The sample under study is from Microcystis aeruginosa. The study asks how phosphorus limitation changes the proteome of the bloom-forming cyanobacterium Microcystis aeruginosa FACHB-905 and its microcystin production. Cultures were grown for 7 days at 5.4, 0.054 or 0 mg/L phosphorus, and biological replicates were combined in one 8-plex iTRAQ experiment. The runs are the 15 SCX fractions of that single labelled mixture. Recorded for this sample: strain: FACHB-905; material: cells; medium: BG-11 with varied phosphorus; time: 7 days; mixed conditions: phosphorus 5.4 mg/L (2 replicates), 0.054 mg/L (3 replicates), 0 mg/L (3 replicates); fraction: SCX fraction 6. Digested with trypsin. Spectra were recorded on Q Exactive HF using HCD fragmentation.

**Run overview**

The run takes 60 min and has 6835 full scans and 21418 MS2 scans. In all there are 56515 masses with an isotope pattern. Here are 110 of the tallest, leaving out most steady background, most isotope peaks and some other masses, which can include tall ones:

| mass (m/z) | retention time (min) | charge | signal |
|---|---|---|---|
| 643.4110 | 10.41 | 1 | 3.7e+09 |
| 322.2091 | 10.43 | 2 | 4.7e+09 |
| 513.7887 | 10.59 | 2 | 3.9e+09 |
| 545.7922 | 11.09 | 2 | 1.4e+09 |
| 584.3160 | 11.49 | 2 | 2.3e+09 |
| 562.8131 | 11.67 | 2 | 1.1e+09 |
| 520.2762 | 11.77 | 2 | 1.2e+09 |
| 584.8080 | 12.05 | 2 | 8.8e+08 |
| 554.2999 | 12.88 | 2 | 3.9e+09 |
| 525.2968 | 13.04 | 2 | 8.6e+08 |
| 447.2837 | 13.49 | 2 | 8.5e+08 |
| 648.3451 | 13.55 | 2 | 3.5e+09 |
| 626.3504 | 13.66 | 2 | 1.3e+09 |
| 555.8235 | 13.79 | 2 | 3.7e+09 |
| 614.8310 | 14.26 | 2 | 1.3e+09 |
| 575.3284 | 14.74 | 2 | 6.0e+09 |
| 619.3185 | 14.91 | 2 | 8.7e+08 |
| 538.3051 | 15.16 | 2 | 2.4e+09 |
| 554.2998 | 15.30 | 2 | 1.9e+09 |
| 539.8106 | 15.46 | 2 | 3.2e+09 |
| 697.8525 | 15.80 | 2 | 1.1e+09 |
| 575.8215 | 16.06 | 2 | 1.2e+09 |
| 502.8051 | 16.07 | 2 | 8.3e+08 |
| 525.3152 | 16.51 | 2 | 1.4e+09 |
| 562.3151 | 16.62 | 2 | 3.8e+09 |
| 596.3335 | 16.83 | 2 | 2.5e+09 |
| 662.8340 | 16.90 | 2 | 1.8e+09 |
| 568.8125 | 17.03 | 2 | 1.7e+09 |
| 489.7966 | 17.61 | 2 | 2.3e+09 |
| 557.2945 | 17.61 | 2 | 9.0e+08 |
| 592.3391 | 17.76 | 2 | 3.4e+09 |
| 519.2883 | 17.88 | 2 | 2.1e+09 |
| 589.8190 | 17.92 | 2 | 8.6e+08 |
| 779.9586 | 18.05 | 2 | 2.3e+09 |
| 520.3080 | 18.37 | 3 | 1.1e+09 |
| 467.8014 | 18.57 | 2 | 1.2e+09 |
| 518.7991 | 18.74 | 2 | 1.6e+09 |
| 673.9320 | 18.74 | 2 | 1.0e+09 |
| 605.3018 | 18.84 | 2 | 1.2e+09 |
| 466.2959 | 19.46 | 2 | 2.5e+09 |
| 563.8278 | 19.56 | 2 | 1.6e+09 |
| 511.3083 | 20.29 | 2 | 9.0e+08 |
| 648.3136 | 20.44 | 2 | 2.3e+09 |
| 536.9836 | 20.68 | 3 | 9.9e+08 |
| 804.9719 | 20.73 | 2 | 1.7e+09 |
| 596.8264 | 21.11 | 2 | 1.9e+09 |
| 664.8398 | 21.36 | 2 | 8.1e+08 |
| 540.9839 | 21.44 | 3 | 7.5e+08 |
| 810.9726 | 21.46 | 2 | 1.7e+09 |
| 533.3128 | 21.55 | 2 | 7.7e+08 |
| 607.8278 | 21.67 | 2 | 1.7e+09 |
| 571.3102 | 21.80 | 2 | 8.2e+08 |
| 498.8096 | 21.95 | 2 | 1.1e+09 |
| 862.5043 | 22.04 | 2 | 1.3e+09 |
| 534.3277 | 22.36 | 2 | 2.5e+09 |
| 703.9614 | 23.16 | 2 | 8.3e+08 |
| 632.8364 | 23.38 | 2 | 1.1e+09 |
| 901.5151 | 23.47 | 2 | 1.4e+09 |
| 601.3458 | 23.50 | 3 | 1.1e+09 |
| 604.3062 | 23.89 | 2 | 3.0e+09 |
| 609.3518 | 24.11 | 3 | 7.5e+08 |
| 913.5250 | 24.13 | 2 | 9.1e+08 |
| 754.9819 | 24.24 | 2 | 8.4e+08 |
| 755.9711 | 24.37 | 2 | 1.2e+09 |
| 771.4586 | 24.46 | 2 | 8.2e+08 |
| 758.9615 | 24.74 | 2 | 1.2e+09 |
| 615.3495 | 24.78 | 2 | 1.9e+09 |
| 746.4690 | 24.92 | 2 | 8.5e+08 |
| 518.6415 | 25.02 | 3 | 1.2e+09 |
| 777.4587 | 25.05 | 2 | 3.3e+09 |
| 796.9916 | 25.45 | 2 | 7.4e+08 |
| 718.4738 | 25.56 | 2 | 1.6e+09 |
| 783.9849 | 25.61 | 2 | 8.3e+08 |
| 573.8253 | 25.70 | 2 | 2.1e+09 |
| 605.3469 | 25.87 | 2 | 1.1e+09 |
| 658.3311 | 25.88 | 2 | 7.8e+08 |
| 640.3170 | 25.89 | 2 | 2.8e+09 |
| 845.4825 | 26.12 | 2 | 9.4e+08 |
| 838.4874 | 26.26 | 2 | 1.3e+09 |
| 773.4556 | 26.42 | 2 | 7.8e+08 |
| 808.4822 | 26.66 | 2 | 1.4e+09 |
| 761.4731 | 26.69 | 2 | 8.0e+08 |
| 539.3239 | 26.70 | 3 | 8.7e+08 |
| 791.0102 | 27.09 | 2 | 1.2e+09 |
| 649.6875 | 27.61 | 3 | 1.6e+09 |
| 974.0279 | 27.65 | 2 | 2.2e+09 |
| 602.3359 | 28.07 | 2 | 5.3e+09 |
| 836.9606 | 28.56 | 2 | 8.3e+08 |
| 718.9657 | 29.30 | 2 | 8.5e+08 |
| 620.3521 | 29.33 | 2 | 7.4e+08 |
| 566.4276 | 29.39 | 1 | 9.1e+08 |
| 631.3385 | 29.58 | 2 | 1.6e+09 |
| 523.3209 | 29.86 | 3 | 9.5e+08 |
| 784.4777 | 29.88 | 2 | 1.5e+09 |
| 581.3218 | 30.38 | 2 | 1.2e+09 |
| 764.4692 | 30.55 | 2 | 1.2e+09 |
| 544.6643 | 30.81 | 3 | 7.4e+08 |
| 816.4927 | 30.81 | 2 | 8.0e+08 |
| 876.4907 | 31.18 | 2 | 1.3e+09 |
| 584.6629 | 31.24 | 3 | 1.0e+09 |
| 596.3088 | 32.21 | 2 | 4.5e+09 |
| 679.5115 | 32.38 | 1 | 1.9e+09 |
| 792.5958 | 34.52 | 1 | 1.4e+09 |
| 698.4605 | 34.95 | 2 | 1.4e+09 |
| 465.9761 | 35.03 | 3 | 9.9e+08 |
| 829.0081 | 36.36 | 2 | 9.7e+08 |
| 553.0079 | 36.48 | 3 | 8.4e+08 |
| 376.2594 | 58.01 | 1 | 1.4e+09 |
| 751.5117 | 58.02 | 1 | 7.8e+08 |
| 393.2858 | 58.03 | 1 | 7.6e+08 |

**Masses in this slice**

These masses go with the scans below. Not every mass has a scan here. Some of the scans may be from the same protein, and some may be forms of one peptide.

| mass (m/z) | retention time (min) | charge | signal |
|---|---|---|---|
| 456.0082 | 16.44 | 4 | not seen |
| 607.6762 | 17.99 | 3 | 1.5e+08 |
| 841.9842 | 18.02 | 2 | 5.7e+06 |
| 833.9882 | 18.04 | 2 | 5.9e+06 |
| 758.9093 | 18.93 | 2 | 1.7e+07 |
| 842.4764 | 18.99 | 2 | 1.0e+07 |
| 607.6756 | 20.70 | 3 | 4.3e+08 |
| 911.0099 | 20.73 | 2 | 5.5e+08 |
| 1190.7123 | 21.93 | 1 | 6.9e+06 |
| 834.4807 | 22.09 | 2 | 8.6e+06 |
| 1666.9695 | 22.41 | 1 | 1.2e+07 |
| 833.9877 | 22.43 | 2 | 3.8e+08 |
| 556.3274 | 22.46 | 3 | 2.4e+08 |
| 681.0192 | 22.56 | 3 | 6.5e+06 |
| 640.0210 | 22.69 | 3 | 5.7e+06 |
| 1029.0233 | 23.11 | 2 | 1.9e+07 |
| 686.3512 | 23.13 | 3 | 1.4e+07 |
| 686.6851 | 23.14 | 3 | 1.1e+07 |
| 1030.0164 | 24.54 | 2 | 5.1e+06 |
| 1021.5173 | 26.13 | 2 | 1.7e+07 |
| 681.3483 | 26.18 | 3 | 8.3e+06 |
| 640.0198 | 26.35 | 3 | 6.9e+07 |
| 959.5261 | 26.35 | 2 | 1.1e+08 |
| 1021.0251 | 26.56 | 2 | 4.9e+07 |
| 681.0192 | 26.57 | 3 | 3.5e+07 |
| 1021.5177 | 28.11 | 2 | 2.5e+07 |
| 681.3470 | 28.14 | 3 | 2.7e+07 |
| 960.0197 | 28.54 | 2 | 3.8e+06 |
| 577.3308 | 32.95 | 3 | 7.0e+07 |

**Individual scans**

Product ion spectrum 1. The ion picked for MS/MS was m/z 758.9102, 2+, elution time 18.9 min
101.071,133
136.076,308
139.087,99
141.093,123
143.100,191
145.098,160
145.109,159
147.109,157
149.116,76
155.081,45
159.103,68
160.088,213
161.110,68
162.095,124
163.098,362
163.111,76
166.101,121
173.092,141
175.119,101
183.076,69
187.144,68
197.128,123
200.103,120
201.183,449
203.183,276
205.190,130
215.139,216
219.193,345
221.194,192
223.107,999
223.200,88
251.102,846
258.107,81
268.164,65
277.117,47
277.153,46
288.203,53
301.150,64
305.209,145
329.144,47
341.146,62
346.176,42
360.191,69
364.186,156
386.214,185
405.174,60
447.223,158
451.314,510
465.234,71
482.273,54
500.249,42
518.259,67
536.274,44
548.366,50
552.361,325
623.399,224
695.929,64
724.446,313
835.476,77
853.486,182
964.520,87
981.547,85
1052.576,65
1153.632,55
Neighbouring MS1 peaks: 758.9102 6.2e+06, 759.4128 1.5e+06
Candidates, best first:
- SYLTAQETATK[iTRAQ8plex], 0.99
Annotated peaks:
101.071  immonium Q
136.076  immonium Y
155.081  TA-H2O internal
173.092  TA internal
187.144  LT-CO internal
197.128  LT-H2O internal
200.103  AQ internal
215.139  LT internal
223.107  a2
251.102  b2
258.107  QE internal
277.153  YL internal
301.150  TAQ internal
305.209  cleaved tag
329.144  AQE internal
346.176  b3-H2O
364.186  b3
447.223  b4-H2O
451.314  y1
465.234  b4
482.273  y6-H2O++
518.259  b5-H2O
536.274  b5
552.361  y2
623.399  y3
724.446  y4
835.476  y5-H2O
853.486  y5
964.520  y6-NH3
981.547  y6
1052.576  y7
1153.632  y8

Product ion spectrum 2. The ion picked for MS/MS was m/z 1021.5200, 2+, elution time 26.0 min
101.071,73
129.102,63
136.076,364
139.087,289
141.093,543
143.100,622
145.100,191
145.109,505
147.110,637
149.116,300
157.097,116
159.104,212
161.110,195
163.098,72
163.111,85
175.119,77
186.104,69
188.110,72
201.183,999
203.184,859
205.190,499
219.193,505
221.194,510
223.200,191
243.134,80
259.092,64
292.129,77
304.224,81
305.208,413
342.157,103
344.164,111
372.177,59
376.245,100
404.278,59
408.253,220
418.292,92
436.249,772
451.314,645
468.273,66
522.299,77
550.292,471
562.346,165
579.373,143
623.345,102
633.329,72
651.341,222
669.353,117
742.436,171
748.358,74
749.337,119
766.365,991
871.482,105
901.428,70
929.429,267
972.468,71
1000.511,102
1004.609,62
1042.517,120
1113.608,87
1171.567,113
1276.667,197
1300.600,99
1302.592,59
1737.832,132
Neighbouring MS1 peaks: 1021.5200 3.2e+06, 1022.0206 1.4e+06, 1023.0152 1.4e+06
Candidates, best first:
- [iTRAQ8plex]-MNTN[Deamidated]YLEEYQK[iTRAQ8plex], 0.99
Annotated peaks:
101.071  immonium Q
136.076  immonium Y
372.177  LEE internal
408.253  a1
436.249  b1
451.314  y1
522.299  a2
550.292  b2
562.346  y2-NH3
579.373  y2
623.345  a3
633.329  b3-H2O
651.341  b3
742.436  y3
748.358  b4-H2O
749.337  b4-NH3
766.365  b4
871.482  y4
901.428  a5
929.429  b5
1000.511  y5
1042.517  b6
1113.608  y6
1171.567  b7
1276.667  y7
1300.600  b8

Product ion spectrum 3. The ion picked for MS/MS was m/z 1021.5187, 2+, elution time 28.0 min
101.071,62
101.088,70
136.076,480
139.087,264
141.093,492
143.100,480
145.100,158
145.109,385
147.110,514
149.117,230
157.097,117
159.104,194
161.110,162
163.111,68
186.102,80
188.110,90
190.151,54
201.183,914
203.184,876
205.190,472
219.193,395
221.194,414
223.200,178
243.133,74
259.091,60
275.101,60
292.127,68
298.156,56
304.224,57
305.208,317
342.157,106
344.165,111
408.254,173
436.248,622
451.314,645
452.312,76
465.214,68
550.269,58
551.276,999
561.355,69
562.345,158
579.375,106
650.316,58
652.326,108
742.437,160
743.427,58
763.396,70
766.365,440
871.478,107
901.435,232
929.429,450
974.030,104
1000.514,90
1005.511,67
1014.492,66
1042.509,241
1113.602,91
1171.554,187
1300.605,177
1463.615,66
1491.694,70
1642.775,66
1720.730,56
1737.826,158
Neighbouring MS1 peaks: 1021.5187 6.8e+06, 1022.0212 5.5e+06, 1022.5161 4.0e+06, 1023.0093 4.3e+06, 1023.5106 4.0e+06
Same precursor as scan 2, but 2 min later. A modification may sit on another residue here, which would move the fragments between the two sites. Shared peaks include scan 2's b7, b8, y1, y2, y3, y4, y5 and y6.
Candidates, best first:
- [iTRAQ8plex]-MN[Deamidated]TNYLEEYQK[iTRAQ8plex], 0.99
Annotated peaks:
101.071  immonium Q
136.076  immonium Y
305.208  cleaved tag
408.254  a1
436.248  b1
451.314  y1
551.276  b2
562.345  y2-NH3
579.375  y2
652.326  b3
742.437  y3
766.365  b4
871.478  y4
901.435  a5
929.429  b5
1000.514  y5
1042.509  b6
1113.602  y6
1171.554  b7
1300.605  b8

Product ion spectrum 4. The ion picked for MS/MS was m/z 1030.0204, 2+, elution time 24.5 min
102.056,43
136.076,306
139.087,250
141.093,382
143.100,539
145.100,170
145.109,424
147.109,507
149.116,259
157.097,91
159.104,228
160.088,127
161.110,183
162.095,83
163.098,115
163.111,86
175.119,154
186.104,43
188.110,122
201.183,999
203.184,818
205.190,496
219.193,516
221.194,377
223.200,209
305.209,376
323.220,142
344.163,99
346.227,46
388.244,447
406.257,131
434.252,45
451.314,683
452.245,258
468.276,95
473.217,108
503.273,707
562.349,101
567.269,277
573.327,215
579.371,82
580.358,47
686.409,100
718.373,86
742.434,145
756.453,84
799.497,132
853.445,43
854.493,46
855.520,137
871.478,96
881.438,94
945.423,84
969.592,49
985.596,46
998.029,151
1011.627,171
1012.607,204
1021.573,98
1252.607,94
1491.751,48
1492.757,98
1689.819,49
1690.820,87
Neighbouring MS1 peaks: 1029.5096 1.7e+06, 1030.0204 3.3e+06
Candidates, best first:
- [iTRAQ8plex]-M[Oxidation]N[Deamidated]TNYLEEYQK[iTRAQ8plex] via the M+1 peak, 0.75
Annotated peaks:
102.056  immonium E
136.076  immonium Y
305.209  cleaved tag
451.314  y1
452.245  b1
503.273  b2-CH4SO
562.349  y2-NH3
567.269  b2
579.371  y2
742.434  y3
871.478  y4
945.423  b5
1491.751  y9
1492.757  y9 isotope

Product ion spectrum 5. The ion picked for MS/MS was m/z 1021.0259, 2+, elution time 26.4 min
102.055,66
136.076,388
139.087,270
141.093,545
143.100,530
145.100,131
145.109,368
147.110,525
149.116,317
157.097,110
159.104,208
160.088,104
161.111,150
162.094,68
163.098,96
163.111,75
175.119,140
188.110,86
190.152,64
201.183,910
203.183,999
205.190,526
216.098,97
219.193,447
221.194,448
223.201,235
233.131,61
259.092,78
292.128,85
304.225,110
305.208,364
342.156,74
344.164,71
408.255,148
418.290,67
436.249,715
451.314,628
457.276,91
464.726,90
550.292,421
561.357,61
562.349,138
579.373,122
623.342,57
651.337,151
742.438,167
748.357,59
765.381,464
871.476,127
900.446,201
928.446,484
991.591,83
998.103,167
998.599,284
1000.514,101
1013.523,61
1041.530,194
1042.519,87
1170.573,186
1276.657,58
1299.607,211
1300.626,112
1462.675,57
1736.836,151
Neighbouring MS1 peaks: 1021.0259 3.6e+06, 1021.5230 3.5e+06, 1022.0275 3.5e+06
Compared with scan 3, the neutral mass is about 0.99 Da lighter. Shared peaks include that scan's b1, y1, y2, y3, y4 and y5. Moved by the same mass: that scan's b2 to 550.292, b3 to 651.337, b4 to 765.381, b5 to 928.446, b6 to 1041.530.
Candidates, best first:
- [iTRAQ8plex]-MNTNYLEEYQK[iTRAQ8plex], 0.99
Annotated peaks:
102.055  immonium E
136.076  immonium Y
305.208  cleaved tag
408.255  a1
436.249  b1
451.314  y1
550.292  b2
562.349  y2-NH3
579.373  y2
623.342  a3
651.337  b3
742.438  y3
748.357  b4-NH3
765.381  b4
871.476  y4
900.446  a5
928.446  b5
1000.514  y5
1041.530  b6
1170.573  b7
1276.657  y7
1299.607  b8
1462.675  b9

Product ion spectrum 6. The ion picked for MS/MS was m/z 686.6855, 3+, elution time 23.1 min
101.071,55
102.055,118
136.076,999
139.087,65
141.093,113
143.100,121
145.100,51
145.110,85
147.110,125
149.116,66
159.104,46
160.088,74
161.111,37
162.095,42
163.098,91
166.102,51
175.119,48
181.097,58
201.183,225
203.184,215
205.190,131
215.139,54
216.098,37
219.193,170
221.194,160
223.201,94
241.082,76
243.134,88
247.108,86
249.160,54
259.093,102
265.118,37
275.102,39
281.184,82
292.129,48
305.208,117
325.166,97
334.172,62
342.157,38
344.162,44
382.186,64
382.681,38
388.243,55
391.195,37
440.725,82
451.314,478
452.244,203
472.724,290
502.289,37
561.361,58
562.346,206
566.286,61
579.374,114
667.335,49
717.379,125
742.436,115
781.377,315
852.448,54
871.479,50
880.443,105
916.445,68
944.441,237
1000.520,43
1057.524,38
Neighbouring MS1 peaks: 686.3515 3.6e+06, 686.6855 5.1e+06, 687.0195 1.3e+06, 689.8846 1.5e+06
Candidates, best first:
- [iTRAQ8plex]-M[Oxidation]NTNYLEEYQK[iTRAQ8plex] via the M+1 peak, 0.99
Annotated peaks:
101.071  immonium Q
102.055  immonium E
136.076  immonium Y
215.139  LE-CO internal
216.098  NT internal
241.082  EE-H2O internal
243.134  LE internal
259.093  EE internal
292.129  YQ internal
391.195  NYL internal
451.314  y1
452.244  b1
502.289  b2-CH4SO
561.361  y2-H2O
562.346  y2-NH3
566.286  b2
579.374  y2
667.335  b3
717.379  b4-CH4SO
742.436  y3
781.377  b4
871.479  y4
880.443  b5-CH4SO
916.445  a5
944.441  b5
1000.520  y5
1057.524  b6

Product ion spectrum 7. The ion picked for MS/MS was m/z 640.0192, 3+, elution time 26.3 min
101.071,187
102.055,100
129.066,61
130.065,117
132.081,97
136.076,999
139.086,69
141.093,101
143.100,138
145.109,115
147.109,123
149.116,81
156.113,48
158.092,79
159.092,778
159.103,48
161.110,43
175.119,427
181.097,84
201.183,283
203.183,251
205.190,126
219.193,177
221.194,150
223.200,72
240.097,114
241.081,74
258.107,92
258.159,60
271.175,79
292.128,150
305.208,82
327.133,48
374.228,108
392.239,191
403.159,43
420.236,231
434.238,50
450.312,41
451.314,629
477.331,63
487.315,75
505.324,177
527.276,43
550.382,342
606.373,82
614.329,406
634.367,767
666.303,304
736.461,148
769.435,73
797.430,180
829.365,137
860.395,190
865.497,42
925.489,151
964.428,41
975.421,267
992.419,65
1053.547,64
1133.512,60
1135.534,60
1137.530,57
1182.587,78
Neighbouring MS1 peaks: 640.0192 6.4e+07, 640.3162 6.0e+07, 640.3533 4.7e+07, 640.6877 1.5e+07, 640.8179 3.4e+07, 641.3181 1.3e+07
Candidates, best first:
- [iTRAQ8plex]-SLEYQQEWVK[iTRAQ8plex], 0.99
Annotated peaks:
101.071  immonium Q
102.055  immonium E
136.076  immonium Y
159.092  immonium W
240.097  QE-H2O internal
258.107  QE internal
292.128  YQ internal
305.208  cleaved tag
392.239  b1
451.314  y1
477.331  a2
487.315  b2-H2O
505.324  b2
550.382  y2
606.373  a3
634.367  b3
736.461  y3
769.435  a4
797.430  b4
865.497  y4
925.489  b5
1053.547  b6
1182.587  b7

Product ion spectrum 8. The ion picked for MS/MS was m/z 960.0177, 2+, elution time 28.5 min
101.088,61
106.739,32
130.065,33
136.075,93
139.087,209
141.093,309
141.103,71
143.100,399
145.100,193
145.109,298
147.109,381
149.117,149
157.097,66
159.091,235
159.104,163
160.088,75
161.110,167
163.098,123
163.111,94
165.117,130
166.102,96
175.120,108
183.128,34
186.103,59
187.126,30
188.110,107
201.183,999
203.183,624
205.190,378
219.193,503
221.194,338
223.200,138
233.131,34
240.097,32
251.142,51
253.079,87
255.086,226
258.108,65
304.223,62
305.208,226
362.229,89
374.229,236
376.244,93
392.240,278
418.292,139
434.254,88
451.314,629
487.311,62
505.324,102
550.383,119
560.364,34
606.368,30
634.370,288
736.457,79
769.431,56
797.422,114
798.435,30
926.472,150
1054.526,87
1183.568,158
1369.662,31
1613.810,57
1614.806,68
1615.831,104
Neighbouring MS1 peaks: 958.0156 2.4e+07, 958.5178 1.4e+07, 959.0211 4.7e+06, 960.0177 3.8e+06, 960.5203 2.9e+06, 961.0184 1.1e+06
Relative to scan 7, this peptide measures about 0.99 Da heavier. Recurring here: scan 7's b1, b2, b3, b4, y1, y2 and y3. Shifted by that mass: scan 7's b5 to 926.472, b6 to 1054.526, b7 to 1183.568.
Candidates, best first:
- [iTRAQ8plex]-SLEYQ[Deamidated]QEWVK[iTRAQ8plex], 0.98
Annotated peaks:
136.075  immonium Y
159.091  immonium W
305.208  cleaved tag
392.240  b1
451.314  y1
487.311  b2-H2O
505.324  b2
550.383  y2
606.368  a3
634.370  b3
736.457  y3
769.431  a4
797.422  b4
926.472  b5
1054.526  b6
1183.568  b7
1369.662  b8

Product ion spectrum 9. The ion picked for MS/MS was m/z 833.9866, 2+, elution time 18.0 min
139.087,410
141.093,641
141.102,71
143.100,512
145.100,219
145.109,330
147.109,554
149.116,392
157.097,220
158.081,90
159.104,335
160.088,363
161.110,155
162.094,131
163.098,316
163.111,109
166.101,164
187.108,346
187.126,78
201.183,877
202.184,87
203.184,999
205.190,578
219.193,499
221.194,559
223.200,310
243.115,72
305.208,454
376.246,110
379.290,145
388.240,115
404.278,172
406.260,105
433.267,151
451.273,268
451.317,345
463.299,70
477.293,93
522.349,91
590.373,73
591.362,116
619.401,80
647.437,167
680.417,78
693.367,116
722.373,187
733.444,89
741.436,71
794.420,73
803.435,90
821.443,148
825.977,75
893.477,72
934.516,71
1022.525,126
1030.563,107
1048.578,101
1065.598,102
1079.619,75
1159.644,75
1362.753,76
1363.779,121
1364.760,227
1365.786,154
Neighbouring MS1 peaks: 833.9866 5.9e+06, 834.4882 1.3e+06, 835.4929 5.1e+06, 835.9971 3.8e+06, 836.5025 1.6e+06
Candidates, best first:
- [iTRAQ8plex]-QSMAVINK[iTRAQ8plex]PA, 0.90
Annotated peaks:
187.108  y2
305.208  cleaved tag
433.267  b1
619.401  y3
722.373  b4
733.444  y4
803.435  b5-H2O
821.443  b5
934.516  b6
1030.563  b7-H2O
1048.578  b7

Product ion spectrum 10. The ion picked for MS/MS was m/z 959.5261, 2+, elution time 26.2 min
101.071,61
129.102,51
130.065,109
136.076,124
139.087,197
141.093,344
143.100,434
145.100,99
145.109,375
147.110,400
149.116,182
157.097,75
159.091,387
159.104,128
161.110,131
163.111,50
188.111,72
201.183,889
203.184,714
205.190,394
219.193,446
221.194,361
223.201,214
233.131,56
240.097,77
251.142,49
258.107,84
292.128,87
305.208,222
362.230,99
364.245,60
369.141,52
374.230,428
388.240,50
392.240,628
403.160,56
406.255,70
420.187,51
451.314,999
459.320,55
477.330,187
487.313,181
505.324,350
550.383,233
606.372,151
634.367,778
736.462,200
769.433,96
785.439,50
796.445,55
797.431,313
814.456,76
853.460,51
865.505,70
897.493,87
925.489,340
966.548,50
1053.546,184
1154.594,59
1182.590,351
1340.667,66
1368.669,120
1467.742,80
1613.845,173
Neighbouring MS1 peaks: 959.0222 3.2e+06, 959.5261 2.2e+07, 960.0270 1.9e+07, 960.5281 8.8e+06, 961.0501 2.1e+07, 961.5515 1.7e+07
The same neutral mass as scan 7, at another charge and at about the same time. Shared peaks include scan 7's b4, b5, b6, b7, y1, y2, y3 and y4.
Candidates, best first:
- [iTRAQ8plex]-SLEYQQEWVK[iTRAQ8plex], 0.99
Annotated peaks:
101.071  immonium Q
136.076  immonium Y
159.091  immonium W
240.097  QE-H2O internal
258.107  QE internal
292.128  YQ internal
305.208  cleaved tag
364.245  a1
392.240  b1
420.187  YQQ internal
451.314  y1
477.330  a2
487.313  b2-H2O
505.324  b2
550.383  y2
606.372  a3
634.367  b3
736.462  y3
769.433  a4
797.431  b4
865.505  y4
897.493  a5
925.489  b5
1053.546  b6
1154.594  a7
1182.590  b7
1340.667  a8
1368.669  b8
1467.742  b9

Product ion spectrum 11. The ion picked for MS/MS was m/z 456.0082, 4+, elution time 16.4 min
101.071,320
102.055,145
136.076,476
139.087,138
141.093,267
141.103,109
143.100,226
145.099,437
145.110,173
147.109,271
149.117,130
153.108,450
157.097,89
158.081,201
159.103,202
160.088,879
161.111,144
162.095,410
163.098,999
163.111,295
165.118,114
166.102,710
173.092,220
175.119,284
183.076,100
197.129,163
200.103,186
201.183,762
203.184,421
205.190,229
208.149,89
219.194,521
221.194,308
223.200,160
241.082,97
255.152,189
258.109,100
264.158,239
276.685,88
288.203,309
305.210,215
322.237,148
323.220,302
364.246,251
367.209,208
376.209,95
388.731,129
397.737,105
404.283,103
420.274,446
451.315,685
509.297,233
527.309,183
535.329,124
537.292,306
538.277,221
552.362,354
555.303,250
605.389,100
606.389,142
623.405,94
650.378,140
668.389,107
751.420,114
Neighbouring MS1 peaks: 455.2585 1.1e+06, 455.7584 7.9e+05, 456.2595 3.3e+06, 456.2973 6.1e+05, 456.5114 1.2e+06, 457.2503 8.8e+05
Relative to scan 1, the neutral mass is about 304.20 Da heavier. The peaks in common include that scan's y1, y2 and y3. Moved by the same mass: that scan's b2 to 555.303, b3 to 668.389.
Candidates, best first:
- [iTRAQ8plex]-SYLTAQETATK[iTRAQ8plex], 0.95
Annotated peaks:
101.071  immonium Q
102.055  immonium E
136.076  immonium Y
276.685  y2++
305.210  cleaved tag
364.246  a1
451.315  y1
527.309  a2
537.292  b2-H2O
552.362  y2
555.303  b2
605.389  y3-H2O
623.405  y3
650.378  b3-H2O
668.389  b3
751.420  b4-H2O

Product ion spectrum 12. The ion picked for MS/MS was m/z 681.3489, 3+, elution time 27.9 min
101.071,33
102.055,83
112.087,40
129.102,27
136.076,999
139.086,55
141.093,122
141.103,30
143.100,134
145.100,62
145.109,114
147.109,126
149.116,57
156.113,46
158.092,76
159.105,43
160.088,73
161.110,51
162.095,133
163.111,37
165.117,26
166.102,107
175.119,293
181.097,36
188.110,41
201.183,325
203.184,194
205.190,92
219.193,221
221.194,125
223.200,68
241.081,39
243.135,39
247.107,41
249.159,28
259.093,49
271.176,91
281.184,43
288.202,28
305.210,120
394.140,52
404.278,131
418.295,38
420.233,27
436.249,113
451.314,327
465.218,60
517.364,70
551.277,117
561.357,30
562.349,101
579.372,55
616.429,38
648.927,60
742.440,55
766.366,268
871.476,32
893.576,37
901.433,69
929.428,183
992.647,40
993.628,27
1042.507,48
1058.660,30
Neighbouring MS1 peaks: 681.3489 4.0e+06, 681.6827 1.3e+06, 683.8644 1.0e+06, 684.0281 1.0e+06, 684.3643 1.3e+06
Same neutral mass as scan 2, in a different charge state, but 2 min later. A modification may sit on another residue here, which would move the fragments between the two sites. Recurring here: scan 2's b1, b4, b5, b6, y1, y2, y3 and y4.
Candidates, best first:
- [iTRAQ8plex]-MN[Deamidated]TNYLEEYQK[iTRAQ8plex], 0.95
Annotated peaks:
101.071  immonium Q
102.055  immonium E
136.076  immonium Y
305.210  cleaved tag
436.249  b1
451.314  y1
551.277  b2
562.349  y2-NH3
579.372  y2
742.440  y3
766.366  b4
871.476  y4
901.433  a5
929.428  b5
1042.507  b6

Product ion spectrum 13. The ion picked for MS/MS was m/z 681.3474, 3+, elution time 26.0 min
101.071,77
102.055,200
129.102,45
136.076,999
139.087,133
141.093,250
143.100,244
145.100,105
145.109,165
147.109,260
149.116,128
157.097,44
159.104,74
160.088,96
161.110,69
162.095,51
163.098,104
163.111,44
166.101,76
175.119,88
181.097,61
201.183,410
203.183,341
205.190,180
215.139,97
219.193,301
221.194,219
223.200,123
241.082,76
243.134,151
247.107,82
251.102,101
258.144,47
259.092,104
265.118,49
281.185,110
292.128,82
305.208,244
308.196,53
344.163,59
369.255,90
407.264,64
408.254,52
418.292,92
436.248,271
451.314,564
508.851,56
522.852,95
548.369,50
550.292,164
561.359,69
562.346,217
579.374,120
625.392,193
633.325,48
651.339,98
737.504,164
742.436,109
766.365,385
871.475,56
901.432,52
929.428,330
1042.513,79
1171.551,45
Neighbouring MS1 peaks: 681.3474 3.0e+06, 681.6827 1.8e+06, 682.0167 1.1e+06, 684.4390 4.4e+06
Same neutral mass as scan 3, at another charge, but 2 min earlier. A modification may sit on another residue here, which would move the fragments between the two sites. Recurring here: that scan's b4, b5, b6, b7, y1, y2, y3 and y4.
Candidates, best first:
- [iTRAQ8plex]-MNTN[Deamidated]YLEEYQK[iTRAQ8plex], 0.99
Annotated peaks:
101.071  immonium Q
102.055  immonium E
136.076  immonium Y
305.208  cleaved tag
408.254  a1
436.248  b1
451.314  y1
550.292  b2
561.359  y2-H2O
562.346  y2-NH3
579.374  y2
633.325  b3-H2O
651.339  b3
742.436  y3
766.365  b4
871.475  y4
901.432  a5
929.428  b5
1042.513  b6
1171.551  b7

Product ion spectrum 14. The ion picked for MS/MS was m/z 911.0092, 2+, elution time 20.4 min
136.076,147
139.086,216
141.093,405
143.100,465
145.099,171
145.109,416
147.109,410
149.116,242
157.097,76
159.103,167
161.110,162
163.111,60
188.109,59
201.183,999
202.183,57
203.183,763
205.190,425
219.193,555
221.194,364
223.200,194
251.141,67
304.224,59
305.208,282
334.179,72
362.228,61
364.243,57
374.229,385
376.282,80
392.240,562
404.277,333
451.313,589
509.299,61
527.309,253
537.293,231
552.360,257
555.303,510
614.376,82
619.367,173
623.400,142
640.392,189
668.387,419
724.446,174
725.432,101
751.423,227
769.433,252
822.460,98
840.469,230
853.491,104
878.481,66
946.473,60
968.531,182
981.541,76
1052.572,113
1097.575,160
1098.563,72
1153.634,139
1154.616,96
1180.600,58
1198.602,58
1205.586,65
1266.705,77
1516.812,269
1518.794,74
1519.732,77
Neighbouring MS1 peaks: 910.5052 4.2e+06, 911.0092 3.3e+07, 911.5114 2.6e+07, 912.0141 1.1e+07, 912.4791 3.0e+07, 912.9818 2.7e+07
Same neutral mass as scan 11, in a different charge state, but 4 min later. The peaks in common include that scan's b2, b3, y1, y2 and y3.
Candidates, best first:
- [iTRAQ8plex]-SYLTAQETATK[iTRAQ8plex], 0.99
Annotated peaks:
136.076  immonium Y
305.208  cleaved tag
364.243  a1
392.240  b1
451.313  y1
527.309  a2
537.293  b2-H2O
552.360  y2
555.303  b2
623.400  y3
640.392  a3
668.387  b3
724.446  y4
751.423  b4-H2O
769.433  b4
822.460  b5-H2O
840.469  b5
853.491  y5
968.531  b6
981.541  y6
1052.572  y7
1097.575  b7
1153.634  y8
1180.600  b8-H2O
1198.602  b8
1266.705  y9

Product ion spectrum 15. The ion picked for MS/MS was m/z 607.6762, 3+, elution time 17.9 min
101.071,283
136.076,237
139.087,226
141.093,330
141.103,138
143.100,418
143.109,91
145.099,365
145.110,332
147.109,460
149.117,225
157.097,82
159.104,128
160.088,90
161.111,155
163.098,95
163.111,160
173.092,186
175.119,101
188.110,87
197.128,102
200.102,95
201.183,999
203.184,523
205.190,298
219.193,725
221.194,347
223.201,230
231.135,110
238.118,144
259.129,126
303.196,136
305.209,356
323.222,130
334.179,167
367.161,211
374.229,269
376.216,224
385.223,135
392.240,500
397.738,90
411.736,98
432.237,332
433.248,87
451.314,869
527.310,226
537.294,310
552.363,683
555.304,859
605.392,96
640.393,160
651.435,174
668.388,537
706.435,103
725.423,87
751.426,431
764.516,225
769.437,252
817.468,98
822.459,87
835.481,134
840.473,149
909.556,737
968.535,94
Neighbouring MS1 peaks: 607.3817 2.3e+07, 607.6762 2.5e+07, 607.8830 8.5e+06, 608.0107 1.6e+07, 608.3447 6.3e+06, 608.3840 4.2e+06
The same neutral mass as scan 14, in a different charge state, but 3 min earlier. The peaks in common include scan 14's b1, b2, b3, b4, b5, b6, y1 and y2.
Candidates, best first:
- [iTRAQ8plex]-SYLTAQETATK[iTRAQ8plex], 0.99
Annotated peaks:
101.071  immonium Q
136.076  immonium Y
303.196  y3-H2O++
305.209  cleaved tag
392.240  b1
451.314  y1
527.310  a2
537.294  b2-H2O
552.363  y2
555.304  b2
605.392  y3-H2O
640.393  a3
668.388  b3
706.435  y4-H2O
751.426  b4-H2O
769.437  b4
822.459  b5-H2O
835.481  y5-H2O
840.473  b5
968.535  b6

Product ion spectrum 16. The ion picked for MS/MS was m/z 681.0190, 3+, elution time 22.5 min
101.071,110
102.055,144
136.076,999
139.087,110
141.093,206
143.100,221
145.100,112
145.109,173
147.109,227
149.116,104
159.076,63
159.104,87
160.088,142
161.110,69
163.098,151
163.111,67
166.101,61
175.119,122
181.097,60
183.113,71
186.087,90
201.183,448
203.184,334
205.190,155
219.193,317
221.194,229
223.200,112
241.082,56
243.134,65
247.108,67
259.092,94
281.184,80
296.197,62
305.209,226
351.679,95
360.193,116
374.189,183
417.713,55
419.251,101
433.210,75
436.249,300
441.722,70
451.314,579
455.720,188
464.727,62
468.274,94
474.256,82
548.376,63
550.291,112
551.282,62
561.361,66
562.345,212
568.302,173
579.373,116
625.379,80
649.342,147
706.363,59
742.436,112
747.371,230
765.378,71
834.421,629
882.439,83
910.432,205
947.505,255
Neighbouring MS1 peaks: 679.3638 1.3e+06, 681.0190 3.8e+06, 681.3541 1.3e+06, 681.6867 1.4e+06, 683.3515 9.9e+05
Same neutral mass as scan 5, at another charge, but 4 min earlier. Recurring here: that scan's b1, b2, b4, y1, y2 and y3.
Candidates, best first:
- [iTRAQ8plex]-MNTNYLEEYQK[iTRAQ8plex], 0.99
Annotated peaks:
101.071  immonium Q
102.055  immonium E
136.076  immonium Y
305.209  cleaved tag
436.249  b1
451.314  y1
550.291  b2
561.361  y2-H2O
562.345  y2-NH3
579.373  y2
742.436  y3
747.371  b4-H2O
765.378  b4
910.432  b5-H2O

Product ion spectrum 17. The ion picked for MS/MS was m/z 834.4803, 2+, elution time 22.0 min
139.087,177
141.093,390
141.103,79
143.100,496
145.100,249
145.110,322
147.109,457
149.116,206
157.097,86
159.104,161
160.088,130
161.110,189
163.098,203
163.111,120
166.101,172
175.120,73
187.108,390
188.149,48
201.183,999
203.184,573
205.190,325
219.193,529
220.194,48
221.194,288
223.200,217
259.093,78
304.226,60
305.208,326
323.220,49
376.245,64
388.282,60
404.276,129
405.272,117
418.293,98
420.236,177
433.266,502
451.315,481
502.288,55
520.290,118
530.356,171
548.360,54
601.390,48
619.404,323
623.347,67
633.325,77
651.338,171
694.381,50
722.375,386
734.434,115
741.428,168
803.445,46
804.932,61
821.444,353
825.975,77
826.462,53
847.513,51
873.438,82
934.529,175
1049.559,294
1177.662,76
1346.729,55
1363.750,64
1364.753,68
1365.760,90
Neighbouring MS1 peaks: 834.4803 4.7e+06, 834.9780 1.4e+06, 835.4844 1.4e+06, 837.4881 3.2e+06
Relative to scan 9, this peptide measures about 0.99 Da heavier. Recurring here: scan 9's b1, b4, b5, b6, y2 and y3. Moved by the same mass: scan 9's b7 to 1049.559, y4 to 734.434.
Candidates, best first:
- [iTRAQ8plex]-QSMAVIN[Deamidated]K[iTRAQ8plex]PA, 0.99
Annotated peaks:
187.108  y2
305.208  cleaved tag
405.272  a1
433.266  b1
502.288  b2-H2O
601.390  y3-H2O
619.404  y3
623.347  a3
633.325  b3-H2O
651.338  b3
694.381  a4
722.375  b4
734.434  y4
741.428  b8++
803.445  b5-H2O
821.444  b5
825.975  precursor-NH3++
847.513  y5
934.529  b6
1049.559  b7

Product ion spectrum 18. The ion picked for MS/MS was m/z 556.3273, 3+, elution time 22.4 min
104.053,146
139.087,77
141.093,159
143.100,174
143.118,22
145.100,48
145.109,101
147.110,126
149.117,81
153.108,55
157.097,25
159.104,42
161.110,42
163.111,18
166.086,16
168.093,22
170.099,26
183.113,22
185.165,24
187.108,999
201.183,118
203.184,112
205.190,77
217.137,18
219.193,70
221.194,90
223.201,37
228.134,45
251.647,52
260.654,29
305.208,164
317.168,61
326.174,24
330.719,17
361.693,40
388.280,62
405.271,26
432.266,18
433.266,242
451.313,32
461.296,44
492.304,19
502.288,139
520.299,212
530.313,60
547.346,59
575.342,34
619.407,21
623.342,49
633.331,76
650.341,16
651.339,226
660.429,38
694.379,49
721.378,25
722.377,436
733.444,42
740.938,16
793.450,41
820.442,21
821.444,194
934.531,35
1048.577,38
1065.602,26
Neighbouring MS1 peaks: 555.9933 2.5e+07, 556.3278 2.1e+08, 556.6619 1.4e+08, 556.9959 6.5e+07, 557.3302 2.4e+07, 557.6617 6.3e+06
The same neutral mass as scan 9, in a different charge state, but 4 min later. The peaks in common include that scan's b1, b4, b5, b6, b7, y2, y3 and y4.
Candidates, best first:
- [iTRAQ8plex]-QSMAVINK[iTRAQ8plex]PA, 0.99
Annotated peaks:
104.053  immonium M
187.108  y2
228.134  IN internal
405.271  a1
433.266  b1
492.304  a2
502.288  b2-H2O
520.299  b2
547.346  NK[iTRAQ8plex] internal
619.407  y3
623.342  a3
633.331  b3-H2O
651.339  b3
660.429  INK[iTRAQ8plex] internal
694.379  a4
722.377  b4
733.444  y4
740.938  b8++
793.450  a5
821.444  b5
934.531  b6
1048.577  b7

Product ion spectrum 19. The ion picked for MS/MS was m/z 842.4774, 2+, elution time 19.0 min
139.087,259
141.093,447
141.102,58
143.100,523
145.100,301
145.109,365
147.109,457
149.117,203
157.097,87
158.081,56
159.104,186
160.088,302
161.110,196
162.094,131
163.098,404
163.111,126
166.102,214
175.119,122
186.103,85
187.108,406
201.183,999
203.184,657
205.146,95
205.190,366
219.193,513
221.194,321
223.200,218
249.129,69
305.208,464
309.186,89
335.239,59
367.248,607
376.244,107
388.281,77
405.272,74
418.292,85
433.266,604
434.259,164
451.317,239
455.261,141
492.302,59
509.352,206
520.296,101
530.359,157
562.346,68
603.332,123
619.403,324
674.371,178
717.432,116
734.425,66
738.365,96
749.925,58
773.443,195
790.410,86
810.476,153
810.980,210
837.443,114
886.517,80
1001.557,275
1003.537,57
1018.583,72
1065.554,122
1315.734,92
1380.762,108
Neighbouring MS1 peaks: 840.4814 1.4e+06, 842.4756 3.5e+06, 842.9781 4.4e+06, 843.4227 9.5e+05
Relative to scan 17, the neutral mass is about 15.99 Da heavier. The peaks in common include scan 17's b1, y2, y3 and y4. Moved by the same mass: that scan's b4 to 738.365, b5 to 837.443, b7 to 1065.554.
Candidates, best first:
- [iTRAQ8plex]-QSM[Oxidation]AVIN[Deamidated]K[iTRAQ8plex]PA, 0.75
Annotated peaks:
187.108  y2
305.208  cleaved tag
405.272  a1
433.266  b1
492.302  a2
520.296  b2
603.332  b3-CH4SO
619.403  y3
674.371  b4-CH4SO
734.425  y4
738.365  b4
773.443  b5-CH4SO
810.476  precursor-CH4SO++
810.980  precursor-CH4SO++ isotope
837.443  b5
886.517  b6-CH4SO
1065.554  b7

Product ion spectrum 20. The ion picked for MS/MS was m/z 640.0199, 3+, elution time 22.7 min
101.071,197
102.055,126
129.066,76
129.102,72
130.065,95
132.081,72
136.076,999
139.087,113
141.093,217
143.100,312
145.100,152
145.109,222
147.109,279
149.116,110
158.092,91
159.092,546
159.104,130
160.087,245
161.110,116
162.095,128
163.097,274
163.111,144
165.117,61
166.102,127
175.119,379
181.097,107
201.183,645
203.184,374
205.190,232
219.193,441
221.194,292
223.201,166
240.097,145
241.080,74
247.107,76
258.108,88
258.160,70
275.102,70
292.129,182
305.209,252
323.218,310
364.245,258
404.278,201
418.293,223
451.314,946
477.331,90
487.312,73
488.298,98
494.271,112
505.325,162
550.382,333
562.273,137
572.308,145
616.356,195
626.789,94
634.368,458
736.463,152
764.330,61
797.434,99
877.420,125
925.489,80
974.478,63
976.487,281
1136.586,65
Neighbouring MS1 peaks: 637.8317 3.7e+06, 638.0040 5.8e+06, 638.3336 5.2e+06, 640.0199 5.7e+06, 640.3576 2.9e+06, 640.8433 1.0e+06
Same neutral mass as scan 10, at another charge, but 4 min earlier. Shared peaks include scan 10's b2, b3, b4, b5, y1, y2 and y3.
Candidates, best first:
- [iTRAQ8plex]-SLEYQQEWVK[iTRAQ8plex], 0.95
Annotated peaks:
101.071  immonium Q
102.055  immonium E
136.076  immonium Y
159.092  immonium W
305.209  cleaved tag
364.245  a1
451.314  y1
477.331  a2
487.312  b2-H2O
505.325  b2
550.382  y2
616.356  b3-H2O
634.368  b3
736.463  y3
797.434  b4
925.489  b5

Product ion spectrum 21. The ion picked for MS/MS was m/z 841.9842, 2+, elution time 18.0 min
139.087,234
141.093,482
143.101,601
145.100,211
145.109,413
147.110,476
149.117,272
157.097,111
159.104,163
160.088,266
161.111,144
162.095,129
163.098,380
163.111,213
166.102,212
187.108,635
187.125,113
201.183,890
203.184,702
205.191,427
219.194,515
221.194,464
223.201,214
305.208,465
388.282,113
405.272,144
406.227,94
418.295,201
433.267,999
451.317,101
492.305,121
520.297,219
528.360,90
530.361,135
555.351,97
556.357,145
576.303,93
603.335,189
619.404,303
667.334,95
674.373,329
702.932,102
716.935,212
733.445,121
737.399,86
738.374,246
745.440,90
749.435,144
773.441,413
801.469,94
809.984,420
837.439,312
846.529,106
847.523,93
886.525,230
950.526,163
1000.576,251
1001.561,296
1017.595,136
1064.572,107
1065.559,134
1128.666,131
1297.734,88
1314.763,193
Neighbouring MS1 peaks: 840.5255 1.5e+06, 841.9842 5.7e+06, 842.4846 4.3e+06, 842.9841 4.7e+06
Compared with scan 18, the neutral mass is about 15.99 Da heavier. Shared peaks include scan 18's b1, b2, y2, y3 and y4. Moved by the same mass: that scan's b3 to 667.334, b4 to 738.374, b5 to 837.439, b6 to 950.526, b7 to 1064.572.
Candidates, best first:
- [iTRAQ8plex]-QSM[Oxidation]AVINK[iTRAQ8plex]PA, 0.99
Annotated peaks:
187.108  y2
305.208  cleaved tag
405.272  a1
433.267  b1
492.305  a2
520.297  b2
603.335  b3-CH4SO
619.404  y3
667.334  b3
674.373  b4-CH4SO
733.445  y4
738.374  b4
773.441  b5-CH4SO
809.984  precursor-CH4SO++
837.439  b5
846.529  y5
886.525  b6-CH4SO
950.526  b6
1064.572  b7

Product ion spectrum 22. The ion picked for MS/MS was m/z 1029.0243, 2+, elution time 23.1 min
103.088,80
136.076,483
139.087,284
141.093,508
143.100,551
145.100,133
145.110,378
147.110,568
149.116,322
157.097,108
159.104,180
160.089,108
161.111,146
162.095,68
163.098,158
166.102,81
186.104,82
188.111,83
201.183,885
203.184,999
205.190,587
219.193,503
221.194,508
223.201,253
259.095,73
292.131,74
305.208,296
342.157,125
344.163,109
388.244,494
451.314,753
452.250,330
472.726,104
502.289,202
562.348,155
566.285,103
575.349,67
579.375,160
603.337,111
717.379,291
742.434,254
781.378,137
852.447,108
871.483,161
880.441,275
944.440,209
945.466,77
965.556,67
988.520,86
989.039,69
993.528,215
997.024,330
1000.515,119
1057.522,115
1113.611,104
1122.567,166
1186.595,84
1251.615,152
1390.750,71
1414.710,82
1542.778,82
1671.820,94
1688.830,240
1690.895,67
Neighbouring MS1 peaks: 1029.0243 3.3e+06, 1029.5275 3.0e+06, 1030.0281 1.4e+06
Against scan 5, this peptide measures about 16.00 Da heavier. Recurring here: that scan's y1, y2, y3, y4 and y5. Shifted by that mass: that scan's b1 to 452.250, b2 to 566.285, b4 to 781.378, b5 to 944.440, b6 to 1057.522.
Candidates, best first:
- [iTRAQ8plex]-M[Oxidation]NTNYLEEYQK[iTRAQ8plex], 0.99
Annotated peaks:
136.076  immonium Y
451.314  y1
452.250  b1
502.289  b2-CH4SO
562.348  y2-NH3
566.285  b2
579.375  y2
603.337  b3-CH4SO
717.379  b4-CH4SO
742.434  y3
781.378  b4
871.483  y4
880.441  b5-CH4SO
944.440  b5
993.528  b6-CH4SO
997.024  precursor-CH4SO++
1000.515  y5
1057.522  b6
1113.611  y6
1122.567  b7-CH4SO
1186.595  b7
1251.615  b8-CH4SO

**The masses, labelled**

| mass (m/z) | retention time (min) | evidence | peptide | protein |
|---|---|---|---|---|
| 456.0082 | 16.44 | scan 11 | [iTRAQ8plex]-SYLTAQETATK[iTRAQ8plex] | Thylakoid-associated protein (B0JFX7) |
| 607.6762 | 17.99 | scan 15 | [iTRAQ8plex]-SYLTAQETATK[iTRAQ8plex] | Thylakoid-associated protein (B0JFX7) |
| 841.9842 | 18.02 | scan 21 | [iTRAQ8plex]-QSM[Oxidation]AVINK[iTRAQ8plex]PA | Thylakoid-associated protein (B0JFX7) |
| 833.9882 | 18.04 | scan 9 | [iTRAQ8plex]-QSMAVINK[iTRAQ8plex]PA | Thylakoid-associated protein (B0JFX7) |
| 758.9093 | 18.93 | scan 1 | SYLTAQETATK[iTRAQ8plex] | Thylakoid-associated protein (B0JFX7) |
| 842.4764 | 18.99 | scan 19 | [iTRAQ8plex]-QSM[Oxidation]AVIN[Deamidated]K[iTRAQ8plex]PA (uncertain) | Thylakoid-associated protein (B0JFX7), if the peptide is right |
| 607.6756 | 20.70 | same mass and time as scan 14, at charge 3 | [iTRAQ8plex]-SYLTAQETATK[iTRAQ8plex] | Thylakoid-associated protein (B0JFX7) |
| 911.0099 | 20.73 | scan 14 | [iTRAQ8plex]-SYLTAQETATK[iTRAQ8plex] | Thylakoid-associated protein (B0JFX7) |
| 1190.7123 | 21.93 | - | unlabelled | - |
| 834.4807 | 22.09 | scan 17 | [iTRAQ8plex]-QSMAVIN[Deamidated]K[iTRAQ8plex]PA | Thylakoid-associated protein (B0JFX7) |
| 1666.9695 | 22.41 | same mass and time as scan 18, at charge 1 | [iTRAQ8plex]-QSMAVINK[iTRAQ8plex]PA | Thylakoid-associated protein (B0JFX7) |
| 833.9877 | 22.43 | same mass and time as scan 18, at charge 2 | [iTRAQ8plex]-QSMAVINK[iTRAQ8plex]PA | Thylakoid-associated protein (B0JFX7) |
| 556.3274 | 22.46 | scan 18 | [iTRAQ8plex]-QSMAVINK[iTRAQ8plex]PA | Thylakoid-associated protein (B0JFX7) |
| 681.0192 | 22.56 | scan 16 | [iTRAQ8plex]-MNTNYLEEYQK[iTRAQ8plex] | Thylakoid-associated protein (B0JFX7) |
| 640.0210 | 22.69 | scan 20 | [iTRAQ8plex]-SLEYQQEWVK[iTRAQ8plex] | Thylakoid-associated protein (B0JFX7) |
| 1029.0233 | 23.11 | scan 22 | [iTRAQ8plex]-M[Oxidation]NTNYLEEYQK[iTRAQ8plex] | Thylakoid-associated protein (B0JFX7) |
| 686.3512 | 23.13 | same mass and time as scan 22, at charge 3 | [iTRAQ8plex]-M[Oxidation]NTNYLEEYQK[iTRAQ8plex] | Thylakoid-associated protein (B0JFX7) |
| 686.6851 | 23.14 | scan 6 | [iTRAQ8plex]-M[Oxidation]NTNYLEEYQK[iTRAQ8plex] via the M+1 peak | Thylakoid-associated protein (B0JFX7) |
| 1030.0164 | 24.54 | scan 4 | [iTRAQ8plex]-M[Oxidation]N[Deamidated]TNYLEEYQK[iTRAQ8plex] via the M+1 peak (uncertain) | Thylakoid-associated protein (B0JFX7), if the peptide is right |
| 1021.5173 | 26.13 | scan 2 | [iTRAQ8plex]-MNTN[Deamidated]YLEEYQK[iTRAQ8plex] | Thylakoid-associated protein (B0JFX7) |
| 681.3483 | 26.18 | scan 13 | [iTRAQ8plex]-MNTN[Deamidated]YLEEYQK[iTRAQ8plex] | Thylakoid-associated protein (B0JFX7) |
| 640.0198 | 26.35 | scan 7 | [iTRAQ8plex]-SLEYQQEWVK[iTRAQ8plex] | Thylakoid-associated protein (B0JFX7) |
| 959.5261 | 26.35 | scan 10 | [iTRAQ8plex]-SLEYQQEWVK[iTRAQ8plex] | Thylakoid-associated protein (B0JFX7) |
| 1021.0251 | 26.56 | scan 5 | [iTRAQ8plex]-MNTNYLEEYQK[iTRAQ8plex] | Thylakoid-associated protein (B0JFX7) |
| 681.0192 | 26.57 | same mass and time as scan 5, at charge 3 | [iTRAQ8plex]-MNTNYLEEYQK[iTRAQ8plex] | Thylakoid-associated protein (B0JFX7) |
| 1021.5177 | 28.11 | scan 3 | [iTRAQ8plex]-MN[Deamidated]TNYLEEYQK[iTRAQ8plex] | Thylakoid-associated protein (B0JFX7) |
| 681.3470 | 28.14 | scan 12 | [iTRAQ8plex]-MN[Deamidated]TNYLEEYQK[iTRAQ8plex] | Thylakoid-associated protein (B0JFX7) |
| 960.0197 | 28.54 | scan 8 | [iTRAQ8plex]-SLEYQ[Deamidated]QEWVK[iTRAQ8plex] | Thylakoid-associated protein (B0JFX7) |
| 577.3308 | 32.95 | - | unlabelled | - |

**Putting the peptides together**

- Scans 1, 2, 3, 5, 6, 7, 8, 9, 10, 11, 12, 13, 14, 15, 16, 17, 18, 20, 21 and 22: 4 peptides of Thylakoid-associated protein (MAE_21600, B0JFX7). These scans cover residues 1-11, 44-64 and 83-92 of its 92 residues. Scans 4 and 19 may belong here too.